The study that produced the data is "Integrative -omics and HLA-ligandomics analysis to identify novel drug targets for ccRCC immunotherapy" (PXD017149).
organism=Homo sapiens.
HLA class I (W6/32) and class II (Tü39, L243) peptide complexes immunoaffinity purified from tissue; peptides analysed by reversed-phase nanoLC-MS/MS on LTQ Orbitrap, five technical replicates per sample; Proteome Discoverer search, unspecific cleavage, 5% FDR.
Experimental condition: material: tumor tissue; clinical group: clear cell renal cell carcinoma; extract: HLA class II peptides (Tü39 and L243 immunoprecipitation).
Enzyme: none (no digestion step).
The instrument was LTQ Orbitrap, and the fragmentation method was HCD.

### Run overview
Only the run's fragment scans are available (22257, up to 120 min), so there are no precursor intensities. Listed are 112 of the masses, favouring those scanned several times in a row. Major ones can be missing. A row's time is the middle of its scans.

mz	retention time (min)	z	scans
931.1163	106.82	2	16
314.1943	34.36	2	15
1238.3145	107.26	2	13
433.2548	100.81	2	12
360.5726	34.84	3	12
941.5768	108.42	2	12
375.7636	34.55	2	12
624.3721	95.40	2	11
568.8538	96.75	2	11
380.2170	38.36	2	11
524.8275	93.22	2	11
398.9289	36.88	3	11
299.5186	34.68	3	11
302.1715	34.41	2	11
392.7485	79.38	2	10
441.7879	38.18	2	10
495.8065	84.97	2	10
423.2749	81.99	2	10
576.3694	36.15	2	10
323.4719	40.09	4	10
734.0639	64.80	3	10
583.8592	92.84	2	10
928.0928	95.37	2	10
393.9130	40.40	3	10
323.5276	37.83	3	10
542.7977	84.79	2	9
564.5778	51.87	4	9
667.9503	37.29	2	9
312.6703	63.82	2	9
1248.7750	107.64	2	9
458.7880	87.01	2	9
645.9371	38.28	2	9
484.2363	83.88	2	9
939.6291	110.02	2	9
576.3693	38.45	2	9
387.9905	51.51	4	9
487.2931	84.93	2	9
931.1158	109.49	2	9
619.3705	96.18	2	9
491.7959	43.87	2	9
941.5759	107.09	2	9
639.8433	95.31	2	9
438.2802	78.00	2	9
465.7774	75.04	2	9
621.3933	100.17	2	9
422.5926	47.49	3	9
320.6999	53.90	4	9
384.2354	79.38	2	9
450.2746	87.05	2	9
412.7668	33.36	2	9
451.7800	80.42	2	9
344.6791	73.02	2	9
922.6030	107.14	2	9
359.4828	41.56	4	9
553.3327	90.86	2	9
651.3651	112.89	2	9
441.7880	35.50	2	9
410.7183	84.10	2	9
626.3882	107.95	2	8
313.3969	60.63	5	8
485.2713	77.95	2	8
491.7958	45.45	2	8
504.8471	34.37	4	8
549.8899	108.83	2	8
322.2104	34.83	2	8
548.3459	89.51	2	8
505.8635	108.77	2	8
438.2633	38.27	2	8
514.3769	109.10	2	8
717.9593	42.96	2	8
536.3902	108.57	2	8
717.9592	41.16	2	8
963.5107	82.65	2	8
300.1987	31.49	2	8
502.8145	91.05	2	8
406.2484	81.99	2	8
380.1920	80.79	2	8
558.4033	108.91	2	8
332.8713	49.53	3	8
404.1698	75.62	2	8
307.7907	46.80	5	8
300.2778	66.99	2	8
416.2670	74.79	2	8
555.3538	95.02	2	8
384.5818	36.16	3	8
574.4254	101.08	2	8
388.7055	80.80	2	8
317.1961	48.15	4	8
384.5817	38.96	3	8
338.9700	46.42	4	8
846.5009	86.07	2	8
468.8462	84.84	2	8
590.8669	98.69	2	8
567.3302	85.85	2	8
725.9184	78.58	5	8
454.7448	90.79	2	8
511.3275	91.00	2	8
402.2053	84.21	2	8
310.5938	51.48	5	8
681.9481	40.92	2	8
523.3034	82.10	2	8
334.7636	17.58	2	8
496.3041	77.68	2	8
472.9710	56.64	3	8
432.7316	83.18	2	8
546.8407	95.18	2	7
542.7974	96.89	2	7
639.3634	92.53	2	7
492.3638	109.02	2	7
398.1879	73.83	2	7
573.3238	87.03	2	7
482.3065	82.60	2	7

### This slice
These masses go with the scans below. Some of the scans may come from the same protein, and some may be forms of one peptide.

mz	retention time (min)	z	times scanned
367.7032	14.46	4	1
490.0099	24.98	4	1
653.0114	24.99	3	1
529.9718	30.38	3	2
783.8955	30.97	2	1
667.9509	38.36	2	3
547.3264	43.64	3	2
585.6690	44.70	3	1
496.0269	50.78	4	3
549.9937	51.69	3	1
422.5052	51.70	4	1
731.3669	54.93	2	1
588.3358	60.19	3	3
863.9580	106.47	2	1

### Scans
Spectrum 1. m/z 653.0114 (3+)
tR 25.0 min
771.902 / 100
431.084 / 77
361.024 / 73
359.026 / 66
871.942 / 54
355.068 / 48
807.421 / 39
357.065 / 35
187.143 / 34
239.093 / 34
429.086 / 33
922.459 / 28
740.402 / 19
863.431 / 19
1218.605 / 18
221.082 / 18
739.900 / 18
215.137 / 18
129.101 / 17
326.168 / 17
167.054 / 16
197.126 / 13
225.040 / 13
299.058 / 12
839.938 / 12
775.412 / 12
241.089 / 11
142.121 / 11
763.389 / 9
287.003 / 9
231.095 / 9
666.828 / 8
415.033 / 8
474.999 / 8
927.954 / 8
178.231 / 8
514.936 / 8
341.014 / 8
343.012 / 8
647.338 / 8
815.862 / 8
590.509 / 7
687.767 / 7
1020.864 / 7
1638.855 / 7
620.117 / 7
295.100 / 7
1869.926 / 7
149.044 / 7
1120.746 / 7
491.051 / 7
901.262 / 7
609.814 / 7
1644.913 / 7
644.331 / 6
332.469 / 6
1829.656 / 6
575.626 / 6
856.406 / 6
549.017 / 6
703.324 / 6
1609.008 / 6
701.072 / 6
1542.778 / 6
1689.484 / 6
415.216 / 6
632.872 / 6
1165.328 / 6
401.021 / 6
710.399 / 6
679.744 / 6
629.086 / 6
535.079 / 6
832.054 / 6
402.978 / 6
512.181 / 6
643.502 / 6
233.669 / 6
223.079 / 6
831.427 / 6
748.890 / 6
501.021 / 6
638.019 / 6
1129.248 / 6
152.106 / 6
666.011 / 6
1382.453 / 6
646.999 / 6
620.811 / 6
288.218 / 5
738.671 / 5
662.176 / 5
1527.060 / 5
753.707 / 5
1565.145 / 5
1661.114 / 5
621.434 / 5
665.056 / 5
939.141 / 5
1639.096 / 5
Shortlist:
  LTEAPLNPKANREKM(+15.99)TQ [high, 90%]
Annotation:
- y10, 1218.605
- y10++, 609.814
- y11++, 666.828
- y13, 1542.778
- y13++, 771.902
- y14++, 807.421
- y15++, 871.942
- b2, 215.137
- b4, 415.216
- y2-NH3, 231.095
- y13-CH4SO++, 739.900
- y13-NH3++, 763.389
- y14-CH4SO++, 775.412
- y15-CH4SO++, 839.938
- y15-NH3++, 863.431
- b2-H2O, 197.126
- b3-H2O, 326.168
- a2, 187.143
- precursor-H2O+++, 646.999
- precursor-NH3+++, 647.338
- y13-CH4SO++ 13C, 740.402

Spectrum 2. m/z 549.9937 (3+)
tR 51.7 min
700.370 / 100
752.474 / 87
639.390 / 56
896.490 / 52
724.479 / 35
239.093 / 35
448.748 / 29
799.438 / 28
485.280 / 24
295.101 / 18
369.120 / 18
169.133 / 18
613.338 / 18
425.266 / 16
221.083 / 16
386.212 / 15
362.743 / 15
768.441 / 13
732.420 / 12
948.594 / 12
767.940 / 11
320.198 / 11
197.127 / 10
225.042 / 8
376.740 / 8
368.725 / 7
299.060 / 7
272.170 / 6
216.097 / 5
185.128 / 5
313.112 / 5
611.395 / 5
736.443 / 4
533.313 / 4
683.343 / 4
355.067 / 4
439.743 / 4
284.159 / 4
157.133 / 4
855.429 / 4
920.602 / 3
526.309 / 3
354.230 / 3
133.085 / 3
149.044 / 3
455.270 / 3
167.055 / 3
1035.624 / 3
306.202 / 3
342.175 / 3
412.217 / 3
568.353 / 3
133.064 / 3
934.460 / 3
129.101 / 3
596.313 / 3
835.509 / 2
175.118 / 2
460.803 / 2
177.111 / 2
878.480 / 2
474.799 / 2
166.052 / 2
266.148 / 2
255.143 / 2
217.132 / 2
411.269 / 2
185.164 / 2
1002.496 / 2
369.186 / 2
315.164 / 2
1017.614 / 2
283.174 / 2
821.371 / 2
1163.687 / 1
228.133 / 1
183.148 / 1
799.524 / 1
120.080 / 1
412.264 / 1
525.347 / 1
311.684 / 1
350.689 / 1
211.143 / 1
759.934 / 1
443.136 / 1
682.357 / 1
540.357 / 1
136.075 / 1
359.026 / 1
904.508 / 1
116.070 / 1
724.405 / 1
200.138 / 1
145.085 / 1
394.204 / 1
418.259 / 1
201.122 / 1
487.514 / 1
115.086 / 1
Shortlist:
  IAARLNIPVSQVNPR [very high, 99%]
Annotation:
- y1, 175.118
- y2, 272.170
- y3, 386.212
- y4, 485.280
- y5, 613.338
- y6, 700.370
- y6++, 350.689
- y7, 799.438
- y8, 896.490
- y8++, 448.748
- y13++, 732.420
- y14++, 767.940
- b2, 185.128
- b4, 412.264
- b5, 525.347
- b6, 639.390
- b6++, 320.198
- b7, 752.474
- b7++, 376.740
- b8++, 425.266
- b9, 948.594
- b9++, 474.799
- b10, 1035.624
- b11, 1163.687
- y2-NH3, 255.143
- y3-NH3, 369.186
- y5-NH3, 596.313
- y6-H2O, 682.357
- y6-NH3, 683.343
- y6-NH3++, 342.175
- y8-H2O, 878.480
- y8-H2O++, 439.743
- b6-NH3++, 311.684
- b10-H2O, 1017.614
- a2, 157.133
- a6, 611.395
- a7, 724.479
- a9, 920.602
- internal PV-CO, 169.133
- internal IP-CO, 183.148
- internal PV, 197.127
- internal LN-CO, 200.138
- internal IP, 211.143
- internal SQ, 216.097
- internal LN, 228.133
- internal PVS-H2O, 266.148
- internal PVS, 284.159
- internal VSQ, 315.164
- internal PVSQ, 412.217
- internal ARLN, 455.270
- y14++ 13C, 768.441

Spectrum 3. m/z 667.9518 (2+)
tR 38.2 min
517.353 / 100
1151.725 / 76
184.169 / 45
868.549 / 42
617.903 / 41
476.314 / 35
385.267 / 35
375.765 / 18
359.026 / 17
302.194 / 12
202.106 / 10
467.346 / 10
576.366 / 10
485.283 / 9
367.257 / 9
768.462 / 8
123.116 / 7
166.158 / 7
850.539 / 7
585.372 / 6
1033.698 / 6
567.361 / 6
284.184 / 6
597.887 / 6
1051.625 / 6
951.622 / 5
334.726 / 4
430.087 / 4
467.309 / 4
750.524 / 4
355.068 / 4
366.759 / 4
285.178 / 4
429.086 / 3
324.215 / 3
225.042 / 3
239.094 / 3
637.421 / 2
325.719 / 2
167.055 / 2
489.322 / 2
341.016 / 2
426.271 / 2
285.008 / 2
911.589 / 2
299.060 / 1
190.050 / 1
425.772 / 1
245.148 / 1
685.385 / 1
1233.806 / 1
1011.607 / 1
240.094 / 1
Shortlist: none found

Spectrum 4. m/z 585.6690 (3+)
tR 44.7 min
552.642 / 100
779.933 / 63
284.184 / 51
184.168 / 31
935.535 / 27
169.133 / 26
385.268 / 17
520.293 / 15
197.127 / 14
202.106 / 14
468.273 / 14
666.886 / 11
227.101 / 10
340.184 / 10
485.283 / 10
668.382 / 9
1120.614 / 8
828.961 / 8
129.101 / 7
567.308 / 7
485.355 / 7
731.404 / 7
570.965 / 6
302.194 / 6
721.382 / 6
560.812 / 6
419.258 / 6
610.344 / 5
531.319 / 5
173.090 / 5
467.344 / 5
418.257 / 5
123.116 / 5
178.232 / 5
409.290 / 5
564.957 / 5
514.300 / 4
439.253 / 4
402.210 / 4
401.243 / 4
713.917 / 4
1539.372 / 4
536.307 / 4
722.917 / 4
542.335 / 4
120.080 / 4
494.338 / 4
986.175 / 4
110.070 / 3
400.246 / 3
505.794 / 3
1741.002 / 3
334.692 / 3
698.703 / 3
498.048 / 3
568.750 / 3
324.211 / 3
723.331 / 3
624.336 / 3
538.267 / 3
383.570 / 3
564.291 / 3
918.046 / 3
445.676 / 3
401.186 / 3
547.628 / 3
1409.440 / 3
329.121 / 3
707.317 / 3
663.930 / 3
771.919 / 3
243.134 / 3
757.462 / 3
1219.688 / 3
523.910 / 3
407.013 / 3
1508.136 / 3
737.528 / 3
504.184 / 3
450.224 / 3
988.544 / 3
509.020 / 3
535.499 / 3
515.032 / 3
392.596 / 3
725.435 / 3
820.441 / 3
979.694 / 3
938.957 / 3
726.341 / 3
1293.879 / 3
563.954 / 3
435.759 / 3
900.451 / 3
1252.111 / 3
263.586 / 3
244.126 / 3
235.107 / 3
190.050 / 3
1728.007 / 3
Shortlist:
  VPPELVGQPAVHLKRD [very high, 99%]
Annotation:
- y4, 531.319
- y5, 668.382
- y5++, 334.692
- y8, 935.535
- y8++, 468.273
- y10, 1120.614
- y10++, 560.812
- y11, 1219.688
- y11++, 610.344
- y12++, 666.886
- y13++, 731.404
- y14++, 779.933
- y14+++, 520.293
- y15+++, 552.642
- b2, 197.127
- b5, 536.307
- b8, 820.441
- b10, 988.544
- y4-NH3, 514.300
- a2, 169.133
- internal PEL, 340.184
- internal PELV, 439.253
- internal PELVGQ, 624.336
- Imm-H, 110.070

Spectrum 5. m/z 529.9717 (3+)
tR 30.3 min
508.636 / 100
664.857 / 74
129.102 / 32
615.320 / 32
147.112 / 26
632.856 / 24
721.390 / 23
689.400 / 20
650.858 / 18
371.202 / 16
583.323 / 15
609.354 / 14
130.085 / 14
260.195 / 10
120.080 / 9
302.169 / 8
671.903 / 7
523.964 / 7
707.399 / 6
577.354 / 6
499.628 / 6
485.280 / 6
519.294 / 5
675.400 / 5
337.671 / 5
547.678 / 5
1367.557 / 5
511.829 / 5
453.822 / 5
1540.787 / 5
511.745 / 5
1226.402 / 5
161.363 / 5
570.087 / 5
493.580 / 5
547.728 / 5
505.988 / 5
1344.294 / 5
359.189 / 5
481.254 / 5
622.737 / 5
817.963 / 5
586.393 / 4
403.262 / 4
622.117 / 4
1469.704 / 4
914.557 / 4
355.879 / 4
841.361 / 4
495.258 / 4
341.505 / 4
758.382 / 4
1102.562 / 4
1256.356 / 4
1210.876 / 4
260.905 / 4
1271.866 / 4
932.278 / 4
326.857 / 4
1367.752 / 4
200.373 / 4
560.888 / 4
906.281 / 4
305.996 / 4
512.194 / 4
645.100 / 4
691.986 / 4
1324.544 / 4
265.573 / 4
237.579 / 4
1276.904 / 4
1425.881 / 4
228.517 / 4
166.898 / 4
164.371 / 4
Shortlist:
  VRDM(+15.99)RQTVAVGVIK [high, 90%]
Annotation:
- y1, 147.112
- y2, 260.195
- y6, 586.393
- y9, 914.557
- y11++, 609.354
- b3, 371.202
- b5++, 337.671
- b11++, 615.320
- b12++, 664.857
- b13++, 721.390
- y1-H2O, 129.102
- y1-NH3, 130.085
- y11-CH4SO++, 577.354
- b2-NH3++, 120.080
- precursor-CH4SO+++, 508.636
- precursor-H2O+++, 523.964
- internal RQTV, 485.280

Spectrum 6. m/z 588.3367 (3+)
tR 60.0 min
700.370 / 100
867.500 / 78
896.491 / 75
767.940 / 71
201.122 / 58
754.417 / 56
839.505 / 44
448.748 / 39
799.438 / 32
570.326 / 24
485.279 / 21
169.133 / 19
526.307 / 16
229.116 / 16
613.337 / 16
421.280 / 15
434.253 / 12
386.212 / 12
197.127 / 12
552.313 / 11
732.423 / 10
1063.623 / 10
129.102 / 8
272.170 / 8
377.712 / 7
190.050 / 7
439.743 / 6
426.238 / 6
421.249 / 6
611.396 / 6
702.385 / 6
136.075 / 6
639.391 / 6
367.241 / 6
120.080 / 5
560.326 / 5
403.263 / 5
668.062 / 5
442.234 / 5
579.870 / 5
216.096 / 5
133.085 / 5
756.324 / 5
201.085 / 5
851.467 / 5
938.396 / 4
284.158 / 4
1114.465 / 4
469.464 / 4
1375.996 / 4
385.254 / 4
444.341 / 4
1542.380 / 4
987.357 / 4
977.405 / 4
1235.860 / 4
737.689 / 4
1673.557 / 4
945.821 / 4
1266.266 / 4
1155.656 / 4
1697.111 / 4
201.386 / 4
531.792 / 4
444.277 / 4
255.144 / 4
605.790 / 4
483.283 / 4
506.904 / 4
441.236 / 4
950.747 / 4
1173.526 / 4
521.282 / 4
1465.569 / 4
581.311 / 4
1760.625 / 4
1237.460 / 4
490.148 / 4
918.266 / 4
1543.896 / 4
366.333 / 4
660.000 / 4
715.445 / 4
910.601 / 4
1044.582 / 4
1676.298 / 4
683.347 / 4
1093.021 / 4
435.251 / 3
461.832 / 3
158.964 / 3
Against scan 2, this peptide measures about 115.03 Da heavier. Recurring here: scan 2's y4, y5, y6, y7, y8, y8++, y13++ and y14++. Moved by the same mass, divided by the ion's charge: scan 2's b6 to 754.417 (b7 here), b6++ to 377.712 (b7++ here), b7 to 867.500 (b8 here), b7++ to 434.253 (b8++ here), b9 to 1063.623 (b10 here).
Shortlist:
  DIAARLNIPVSQVNPR [very high, 99%]
Annotation:
- y2, 272.170
- y3, 386.212
- y4, 485.279
- y5, 613.337
- y6, 700.370
- y7, 799.438
- y8, 896.491
- y8++, 448.748
- y13++, 732.423
- y14++, 767.940
- b2, 229.116
- b7, 754.417
- b7++, 377.712
- b8, 867.500
- b8++, 434.253
- b10, 1063.623
- y2-NH3, 255.144
- y6-NH3, 683.347
- y8-H2O++, 439.743
- a2, 201.122
- a8, 839.505
- internal PV-CO, 169.133
- internal PV, 197.127
- internal SQ, 216.096
- internal PVS, 284.158

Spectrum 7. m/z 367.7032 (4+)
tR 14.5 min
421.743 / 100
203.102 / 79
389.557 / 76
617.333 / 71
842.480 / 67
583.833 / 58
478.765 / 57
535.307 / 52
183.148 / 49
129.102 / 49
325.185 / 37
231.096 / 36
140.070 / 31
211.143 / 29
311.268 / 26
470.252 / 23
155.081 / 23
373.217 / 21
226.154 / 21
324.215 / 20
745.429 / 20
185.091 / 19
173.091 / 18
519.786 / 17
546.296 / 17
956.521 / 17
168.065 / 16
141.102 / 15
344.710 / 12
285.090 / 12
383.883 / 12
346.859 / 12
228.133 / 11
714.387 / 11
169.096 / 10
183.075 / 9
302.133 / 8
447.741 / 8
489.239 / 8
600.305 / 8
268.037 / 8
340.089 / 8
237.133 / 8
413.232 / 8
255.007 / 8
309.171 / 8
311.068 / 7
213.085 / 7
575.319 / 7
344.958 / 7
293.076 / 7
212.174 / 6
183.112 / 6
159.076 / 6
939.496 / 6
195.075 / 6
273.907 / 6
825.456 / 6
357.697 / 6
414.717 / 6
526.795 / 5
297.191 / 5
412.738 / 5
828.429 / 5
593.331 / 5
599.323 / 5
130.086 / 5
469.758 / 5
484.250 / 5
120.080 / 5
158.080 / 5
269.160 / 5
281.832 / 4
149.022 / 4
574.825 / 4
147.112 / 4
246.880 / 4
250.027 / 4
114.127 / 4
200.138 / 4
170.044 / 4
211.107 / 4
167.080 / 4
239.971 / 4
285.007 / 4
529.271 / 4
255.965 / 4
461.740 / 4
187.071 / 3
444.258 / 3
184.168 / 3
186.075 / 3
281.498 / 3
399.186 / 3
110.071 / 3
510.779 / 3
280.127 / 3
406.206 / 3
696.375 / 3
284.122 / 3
Shortlist:
  TEAPLNPKANREK [very high, 99%]
Annotation:
- y1, 147.112
- y4, 546.296
- y5, 617.333
- y5++, 309.171
- y6, 745.429
- y6++, 373.217
- y7, 842.480
- y7++, 421.743
- y7+++, 281.498
- y8, 956.521
- y8++, 478.765
- y9++, 535.307
- y10++, 583.833
- y10+++, 389.557
- y11+++, 413.232
- b2, 231.096
- b3, 302.133
- b4, 399.186
- y1-H2O, 129.102
- y1-NH3, 130.086
- y4-NH3, 529.271
- y5-H2O, 599.323
- y5-NH3, 600.305
- y7-NH3, 825.456
- y7-H2O++, 412.738
- y8-NH3, 939.496
- y8-H2O++, 469.758
- y8-NH3++, 470.252
- y9-NH3++, 526.795
- y10-H2O++, 574.825
- y10-NH3++, 575.319
- b2-H2O, 213.085
- b3-H2O, 284.122
- a2, 203.102
- internal AP-CO, 141.102
- internal AP, 169.096
- internal PL-CO, 183.148
- internal KA, 200.138
- internal PL, 211.143
- internal PK, 226.154
- internal LN, 228.133
- internal PKA, 297.191
- internal PLN, 325.185
- internal PKANRE, 696.375

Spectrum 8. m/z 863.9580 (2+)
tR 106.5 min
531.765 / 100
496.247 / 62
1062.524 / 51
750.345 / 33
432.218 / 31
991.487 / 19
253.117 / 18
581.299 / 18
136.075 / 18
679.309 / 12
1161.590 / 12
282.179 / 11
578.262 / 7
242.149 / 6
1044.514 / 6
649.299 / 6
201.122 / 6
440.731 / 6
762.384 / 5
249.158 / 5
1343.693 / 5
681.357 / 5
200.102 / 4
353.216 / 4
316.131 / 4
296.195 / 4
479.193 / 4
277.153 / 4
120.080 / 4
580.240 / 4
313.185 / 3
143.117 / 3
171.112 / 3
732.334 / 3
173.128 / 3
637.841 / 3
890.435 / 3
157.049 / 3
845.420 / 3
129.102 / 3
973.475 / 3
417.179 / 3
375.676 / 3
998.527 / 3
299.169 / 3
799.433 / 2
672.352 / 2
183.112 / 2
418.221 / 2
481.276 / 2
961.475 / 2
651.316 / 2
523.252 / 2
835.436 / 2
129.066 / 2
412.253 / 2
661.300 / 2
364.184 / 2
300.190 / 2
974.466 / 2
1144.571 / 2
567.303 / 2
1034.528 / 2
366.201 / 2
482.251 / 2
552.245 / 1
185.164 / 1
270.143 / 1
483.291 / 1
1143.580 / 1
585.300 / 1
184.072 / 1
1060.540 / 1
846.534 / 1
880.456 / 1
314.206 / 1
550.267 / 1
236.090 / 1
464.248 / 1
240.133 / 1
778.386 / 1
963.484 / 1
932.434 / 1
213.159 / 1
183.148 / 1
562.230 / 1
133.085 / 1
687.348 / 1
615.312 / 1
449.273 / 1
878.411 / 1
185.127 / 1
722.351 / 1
Shortlist:
  TPAM(+15.99)YVAIQAVLSLYA [very high, 99%]
Annotation:
- y2, 253.117
- y3, 366.201
- b3, 270.143
- b4, 417.179
- b5, 580.240
- b6, 679.309
- b7, 750.345
- b9, 991.487
- b10, 1062.524
- b11, 1161.590
- b5-H2O, 562.230
- b6-CH4SO, 615.312
- b6-H2O, 661.300
- b7-H2O, 732.334
- b8-CH4SO, 799.433
- b8-H2O, 845.420
- b9-H2O, 973.475
- b9-NH3, 974.466
- b10-CH4SO, 998.527
- b10-H2O, 1044.514
- b11-H2O, 1143.580
- b11-NH3, 1144.571
- b13-H2O, 1343.693
- a2, 171.112
- a3, 242.149
- a5, 552.245
- a6, 651.316
- a7, 722.351
- a9, 963.484
- a10, 1034.528
- internal VLS-H2O, 282.179
- internal LSL-H2O, 296.195
- internal QAV, 299.169
- internal VLS, 300.190
- internal AIQ, 313.185
- internal LSL, 314.206
- internal PAM(+15.99), 316.131
- internal SLY, 364.184
- internal VAIQ, 412.253
- internal PAM(+15.99)Y, 479.193
- internal PAM(+15.99)YV, 578.262
- internal PAM(+15.99)YVA, 649.299
- Imm-Y, 136.075

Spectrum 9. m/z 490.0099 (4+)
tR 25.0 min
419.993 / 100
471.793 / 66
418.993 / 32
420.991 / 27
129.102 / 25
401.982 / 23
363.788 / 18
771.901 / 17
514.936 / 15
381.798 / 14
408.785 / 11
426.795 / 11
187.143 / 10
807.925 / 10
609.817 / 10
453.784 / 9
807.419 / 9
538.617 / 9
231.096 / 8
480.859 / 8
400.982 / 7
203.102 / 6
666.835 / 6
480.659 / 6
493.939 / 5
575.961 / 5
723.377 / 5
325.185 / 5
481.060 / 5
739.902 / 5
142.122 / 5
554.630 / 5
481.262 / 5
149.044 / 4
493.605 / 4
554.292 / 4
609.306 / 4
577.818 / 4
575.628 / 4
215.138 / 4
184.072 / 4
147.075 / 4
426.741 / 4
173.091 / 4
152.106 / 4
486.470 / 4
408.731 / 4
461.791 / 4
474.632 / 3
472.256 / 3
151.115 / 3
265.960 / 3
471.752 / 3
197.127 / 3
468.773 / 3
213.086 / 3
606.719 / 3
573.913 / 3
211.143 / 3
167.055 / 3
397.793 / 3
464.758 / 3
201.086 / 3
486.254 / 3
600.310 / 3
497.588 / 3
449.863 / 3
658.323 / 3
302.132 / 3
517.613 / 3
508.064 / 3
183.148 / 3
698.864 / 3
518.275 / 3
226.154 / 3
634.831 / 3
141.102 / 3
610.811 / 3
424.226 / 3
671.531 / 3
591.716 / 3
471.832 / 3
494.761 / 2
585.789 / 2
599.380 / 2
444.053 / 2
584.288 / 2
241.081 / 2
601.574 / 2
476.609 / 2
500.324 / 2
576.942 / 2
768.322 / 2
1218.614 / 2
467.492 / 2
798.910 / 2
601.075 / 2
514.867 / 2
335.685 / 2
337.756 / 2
Same neutral mass as scan 1, at another charge and at about the same time. The peaks in common include that scan's b2, y10, y10++, y11++, y13++ and y14++.
Shortlist:
  LTEAPLNPKANREKM(+15.99)TQ [very high, 99%]
Annotation:
- y1, 147.075
- y10, 1218.614
- y10++, 609.817
- y11++, 666.835
- y12++, 723.377
- y13++, 771.901
- y13+++, 514.936
- y14++, 807.419
- y14+++, 538.617
- b2, 215.138
- y2-NH3, 231.096
- y10-CH4SO++, 577.818
- y11-CH4SO++, 634.831
- y11-NH3++, 658.323
- y13-CH4SO++, 739.902
- y14-NH3++, 798.910
- b2-H2O, 197.127
- a2, 187.143
- y14++ 13C, 807.925

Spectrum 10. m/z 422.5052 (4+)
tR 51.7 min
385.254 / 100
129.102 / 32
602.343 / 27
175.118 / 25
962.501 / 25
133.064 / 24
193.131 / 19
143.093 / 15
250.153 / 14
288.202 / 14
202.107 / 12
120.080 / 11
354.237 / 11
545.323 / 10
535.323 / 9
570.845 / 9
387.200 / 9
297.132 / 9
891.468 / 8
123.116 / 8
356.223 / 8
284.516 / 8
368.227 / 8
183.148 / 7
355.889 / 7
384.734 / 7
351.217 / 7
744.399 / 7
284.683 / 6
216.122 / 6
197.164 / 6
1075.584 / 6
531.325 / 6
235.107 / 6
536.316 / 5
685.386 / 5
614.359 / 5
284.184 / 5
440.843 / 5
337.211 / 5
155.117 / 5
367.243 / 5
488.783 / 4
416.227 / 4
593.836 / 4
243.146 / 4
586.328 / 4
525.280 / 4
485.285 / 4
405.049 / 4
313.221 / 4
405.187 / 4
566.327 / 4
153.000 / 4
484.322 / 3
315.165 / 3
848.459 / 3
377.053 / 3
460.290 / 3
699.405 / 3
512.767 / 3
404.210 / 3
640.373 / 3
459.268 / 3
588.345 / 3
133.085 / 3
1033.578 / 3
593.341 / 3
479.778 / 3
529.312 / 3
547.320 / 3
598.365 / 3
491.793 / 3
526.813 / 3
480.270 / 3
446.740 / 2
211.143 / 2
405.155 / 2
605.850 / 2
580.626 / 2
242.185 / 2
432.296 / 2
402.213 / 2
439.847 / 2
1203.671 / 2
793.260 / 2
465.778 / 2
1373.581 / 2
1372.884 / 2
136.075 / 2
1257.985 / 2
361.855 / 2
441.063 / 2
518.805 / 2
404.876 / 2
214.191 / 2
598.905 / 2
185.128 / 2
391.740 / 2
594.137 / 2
Shortlist:
  KIAFSATRTINVPLR [very high, 99%]
Annotation:
- y1, 175.118
- y2, 288.202
- y3, 385.254
- y3++, 193.131
- y4, 484.322
- y5, 598.365
- y6++, 356.223
- y9++, 535.323
- y10++, 570.845
- y11++, 614.359
- b2, 242.185
- b3, 313.221
- b4, 460.290
- b5, 547.320
- b9++, 488.783
- b10++, 545.323
- b11, 1203.671
- b11++, 602.343
- y3-H2O, 367.243
- y3-NH3, 368.227
- y9-NH3++, 526.813
- y11-NH3++, 605.850
- b5-H2O, 529.312
- b9-H2O++, 479.778
- b9-NH3++, 480.270
- b10-H2O++, 536.316
- b11-H2O++, 593.341
- b11-NH3++, 593.836
- a2, 214.191
- a4, 432.296
- internal PL-CO, 183.148
- internal IA, 185.128
- internal PL, 211.143
- internal FS, 235.107
- internal SATR, 416.227
- internal RTIN, 485.285
- Imm-F, 120.080

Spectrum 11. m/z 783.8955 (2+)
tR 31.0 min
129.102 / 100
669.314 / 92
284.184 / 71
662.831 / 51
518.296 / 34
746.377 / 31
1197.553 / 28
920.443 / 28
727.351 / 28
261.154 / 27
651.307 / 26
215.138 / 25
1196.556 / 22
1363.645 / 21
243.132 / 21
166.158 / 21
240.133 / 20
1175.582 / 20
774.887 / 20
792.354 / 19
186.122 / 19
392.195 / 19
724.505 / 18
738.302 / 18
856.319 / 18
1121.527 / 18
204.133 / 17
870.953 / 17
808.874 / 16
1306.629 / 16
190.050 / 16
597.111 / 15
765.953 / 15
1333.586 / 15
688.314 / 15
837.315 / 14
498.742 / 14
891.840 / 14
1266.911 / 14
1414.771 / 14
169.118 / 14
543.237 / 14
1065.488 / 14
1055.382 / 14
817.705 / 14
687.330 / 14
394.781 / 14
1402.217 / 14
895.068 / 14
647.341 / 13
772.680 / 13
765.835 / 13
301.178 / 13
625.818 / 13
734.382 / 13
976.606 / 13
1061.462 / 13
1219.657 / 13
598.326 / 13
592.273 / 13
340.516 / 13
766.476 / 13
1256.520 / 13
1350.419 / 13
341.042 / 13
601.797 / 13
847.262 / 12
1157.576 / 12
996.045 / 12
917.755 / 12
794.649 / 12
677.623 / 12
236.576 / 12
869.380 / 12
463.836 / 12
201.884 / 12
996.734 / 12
Shortlist:
  IEKFEKEAAEMGKG [very high, 99%]
Annotation:
- y2, 204.133
- y3, 261.154
- y4, 392.195
- y6, 592.273
- y8, 792.354
- y9, 920.443
- y11, 1196.556
- y12++, 662.831
- y13++, 727.351
- b2, 243.132
- b4, 518.296
- b5, 647.341
- b10, 1175.582
- b11, 1306.629
- b12, 1363.645
- b13++, 746.377
- y2-H2O, 186.122
- b10-H2O, 1157.576
- a2, 215.138
- precursor-H2O++, 774.887
- y11 13C, 1197.553

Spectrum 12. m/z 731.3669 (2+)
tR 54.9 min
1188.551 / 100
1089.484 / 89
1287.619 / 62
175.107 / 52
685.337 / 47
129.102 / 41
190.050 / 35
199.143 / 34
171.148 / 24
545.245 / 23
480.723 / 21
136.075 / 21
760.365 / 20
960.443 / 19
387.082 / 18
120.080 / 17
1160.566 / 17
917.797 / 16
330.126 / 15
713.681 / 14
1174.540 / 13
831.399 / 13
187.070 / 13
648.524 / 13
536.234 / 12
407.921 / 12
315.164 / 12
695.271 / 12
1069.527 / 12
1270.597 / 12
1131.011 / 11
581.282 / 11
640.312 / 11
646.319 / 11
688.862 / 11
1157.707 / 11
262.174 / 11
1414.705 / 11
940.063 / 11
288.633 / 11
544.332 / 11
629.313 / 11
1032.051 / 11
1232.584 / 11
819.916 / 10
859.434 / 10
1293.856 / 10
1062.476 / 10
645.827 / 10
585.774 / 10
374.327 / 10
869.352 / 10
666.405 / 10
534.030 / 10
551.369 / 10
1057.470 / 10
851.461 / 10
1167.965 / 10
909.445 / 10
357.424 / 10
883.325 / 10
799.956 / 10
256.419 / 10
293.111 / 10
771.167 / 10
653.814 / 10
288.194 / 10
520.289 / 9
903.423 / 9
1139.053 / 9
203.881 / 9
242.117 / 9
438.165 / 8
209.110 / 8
Shortlist:
  GEKMSINAEEVVVG [very high, 99%]
Annotation:
- y2, 175.107
- b2, 187.070
- b3, 315.164
- b6, 646.319
- b7, 760.365
- b8, 831.399
- b9, 960.443
- b9++, 480.723
- b10, 1089.484
- b10++, 545.245
- b11, 1188.551
- b12, 1287.619
- b11-H2O++, 585.774
- b12-NH3, 1270.597
- b13-NH3++, 685.337
- a11, 1160.566
- internal VV-CO, 171.148
- internal VV, 199.143
- internal AEE, 330.126

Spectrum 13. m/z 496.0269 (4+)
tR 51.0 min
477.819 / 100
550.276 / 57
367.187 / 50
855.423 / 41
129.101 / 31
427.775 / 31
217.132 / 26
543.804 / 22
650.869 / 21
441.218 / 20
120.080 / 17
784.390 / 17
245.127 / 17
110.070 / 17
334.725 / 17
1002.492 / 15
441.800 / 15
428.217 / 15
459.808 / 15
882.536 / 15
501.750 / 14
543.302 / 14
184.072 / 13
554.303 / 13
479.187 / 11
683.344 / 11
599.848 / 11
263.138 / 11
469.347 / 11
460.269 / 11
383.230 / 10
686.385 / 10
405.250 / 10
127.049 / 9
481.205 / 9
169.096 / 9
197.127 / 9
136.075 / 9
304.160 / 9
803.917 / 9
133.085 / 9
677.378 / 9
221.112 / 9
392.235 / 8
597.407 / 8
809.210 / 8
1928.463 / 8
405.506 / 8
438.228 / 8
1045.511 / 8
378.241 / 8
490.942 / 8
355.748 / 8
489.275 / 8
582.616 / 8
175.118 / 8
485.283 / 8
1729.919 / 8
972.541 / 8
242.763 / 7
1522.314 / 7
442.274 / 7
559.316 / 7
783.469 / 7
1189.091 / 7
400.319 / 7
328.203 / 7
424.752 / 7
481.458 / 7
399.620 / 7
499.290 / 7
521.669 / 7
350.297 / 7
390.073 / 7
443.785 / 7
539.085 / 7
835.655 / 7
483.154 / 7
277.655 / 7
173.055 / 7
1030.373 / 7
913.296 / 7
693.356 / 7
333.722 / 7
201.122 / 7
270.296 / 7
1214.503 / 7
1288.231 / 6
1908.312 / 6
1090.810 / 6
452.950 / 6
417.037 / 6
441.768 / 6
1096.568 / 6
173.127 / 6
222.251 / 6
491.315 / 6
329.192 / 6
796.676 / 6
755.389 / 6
Shortlist:
  GDLQKKLVPFATELHER [very high, 99%]
Annotation:
- y1, 175.118
- y2, 304.160
- y3, 441.218
- y3++, 221.112
- y4, 554.303
- y4++, 277.655
- y5, 683.344
- y6, 784.390
- y7, 855.423
- y7++, 428.217
- y8, 1002.492
- y8++, 501.750
- y9++, 550.276
- y9+++, 367.187
- b2, 173.055
- b7, 783.469
- b7++, 392.235
- b8, 882.536
- b8++, 441.768
- b5-NH3++, 263.138
- b7-H2O++, 383.230
- internal KKLV, 469.347
- Imm-H, 110.070
- Imm-F, 120.080

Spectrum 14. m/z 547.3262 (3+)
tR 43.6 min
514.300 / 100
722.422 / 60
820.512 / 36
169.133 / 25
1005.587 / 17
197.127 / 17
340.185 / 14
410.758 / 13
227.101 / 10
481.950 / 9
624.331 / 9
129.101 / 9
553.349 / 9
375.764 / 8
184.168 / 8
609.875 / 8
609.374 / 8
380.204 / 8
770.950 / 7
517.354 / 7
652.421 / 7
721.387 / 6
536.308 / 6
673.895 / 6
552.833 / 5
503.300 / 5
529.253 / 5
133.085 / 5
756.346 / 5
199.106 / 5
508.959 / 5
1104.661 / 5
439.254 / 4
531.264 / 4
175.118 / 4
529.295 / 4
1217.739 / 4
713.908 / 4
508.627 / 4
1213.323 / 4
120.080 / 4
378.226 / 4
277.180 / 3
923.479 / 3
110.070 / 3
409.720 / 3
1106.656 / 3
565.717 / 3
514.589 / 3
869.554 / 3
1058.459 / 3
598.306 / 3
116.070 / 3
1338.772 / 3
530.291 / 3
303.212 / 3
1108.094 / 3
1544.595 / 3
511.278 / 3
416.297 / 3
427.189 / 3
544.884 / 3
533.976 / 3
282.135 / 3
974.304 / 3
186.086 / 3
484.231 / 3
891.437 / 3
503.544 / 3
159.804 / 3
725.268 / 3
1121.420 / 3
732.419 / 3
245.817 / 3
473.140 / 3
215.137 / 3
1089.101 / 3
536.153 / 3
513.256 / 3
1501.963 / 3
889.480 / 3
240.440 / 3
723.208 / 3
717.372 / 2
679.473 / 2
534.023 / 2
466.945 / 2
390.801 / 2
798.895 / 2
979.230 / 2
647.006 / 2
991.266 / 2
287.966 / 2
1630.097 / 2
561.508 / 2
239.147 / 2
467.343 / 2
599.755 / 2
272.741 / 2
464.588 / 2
Against scan 4, the neutral mass is about 115.03 Da lighter. The peaks in common include scan 4's b2 and b5. Moved by the same mass, divided by the ion's charge: scan 4's y4 to 416.297 (y3 here), y5 to 553.349 (y4 here), y5++ to 277.180 (y4++ here), y8 to 820.512 (y7 here), y8++ to 410.758 (y7++ here).
Shortlist:
  VPPELVGQPAVHLKR [very high, 99%]
Annotation:
- y1, 175.118
- y2, 303.212
- y3, 416.297
- y4, 553.349
- y4++, 277.180
- y5, 652.421
- y7, 820.512
- y7++, 410.758
- y9, 1005.587
- y9++, 503.300
- y10, 1104.661
- y10++, 552.833
- y11, 1217.739
- y11++, 609.374
- y12++, 673.895
- y13++, 722.422
- y13+++, 481.950
- y14++, 770.950
- y14+++, 514.300
- b2, 197.127
- b5, 536.308
- y13-NH3++, 713.908
- a2, 169.133
- internal PEL, 340.185
- internal PELV, 439.254
- internal PELVGQ, 624.331
- Imm-H, 110.070
- y11++ 13C, 609.875

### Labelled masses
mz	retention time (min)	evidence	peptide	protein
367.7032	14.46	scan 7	TEAPLNPKANREK	ACTB (or a close relative)
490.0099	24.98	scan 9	LTEAPLNPKANREKM(+15.99)TQ	ACTB (or a close relative)
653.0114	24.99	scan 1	LTEAPLNPKANREKM(+15.99)TQ	ACTB (or a close relative)
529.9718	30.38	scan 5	VRDM(+15.99)RQTVAVGVIK	EEF1A1 (or a close relative)
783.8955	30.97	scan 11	IEKFEKEAAEMGKG	EEF1A1 (or a close relative)
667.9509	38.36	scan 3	not assigned	-
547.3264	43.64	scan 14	VPPELVGQPAVHLKR	CAPN1
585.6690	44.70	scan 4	VPPELVGQPAVHLKRD	CAPN1
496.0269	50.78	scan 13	GDLQKKLVPFATELHER	APOA4
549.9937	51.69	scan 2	IAARLNIPVSQVNPR	ATP1A1 (or a close relative)
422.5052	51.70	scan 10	KIAFSATRTINVPLR	C1QB
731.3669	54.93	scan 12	GEKMSINAEEVVVG	ATP1A1
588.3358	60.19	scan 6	DIAARLNIPVSQVNPR	ATP1A1 (or a close relative)
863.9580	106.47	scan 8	TPAM(+15.99)YVAIQAVLSLYA	ACTB (or a close relative)

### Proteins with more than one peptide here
- Scans 1, 7, 8 and 9: 3 peptides of Actin, cytoplasmic 1 (ACTB, P60709). These scans cover residues 105-121 and 129-144 of its 375 residues. Each could also come from a close relative.
- Scans 2, 6 and 12: 3 peptides of Sodium/potassium-transporting ATPase subunit alpha-1 (ATP1A1, P05023). These scans cover residues 175-188 and 643-658 of its 1023 residues. 2 of the peptides could also come from a close relative.
- Scans 4 and 14: 2 peptides of Calpain-1 catalytic subunit (CAPN1, P07384). These scans cover residues 448-463 of its 714 residues.
- Scans 5 and 11: 2 peptides of Elongation factor 1-alpha 1 (EEF1A1, P68104). These scans cover residues 39-52 and 426-439 of its 462 residues. Each could also come from a close relative.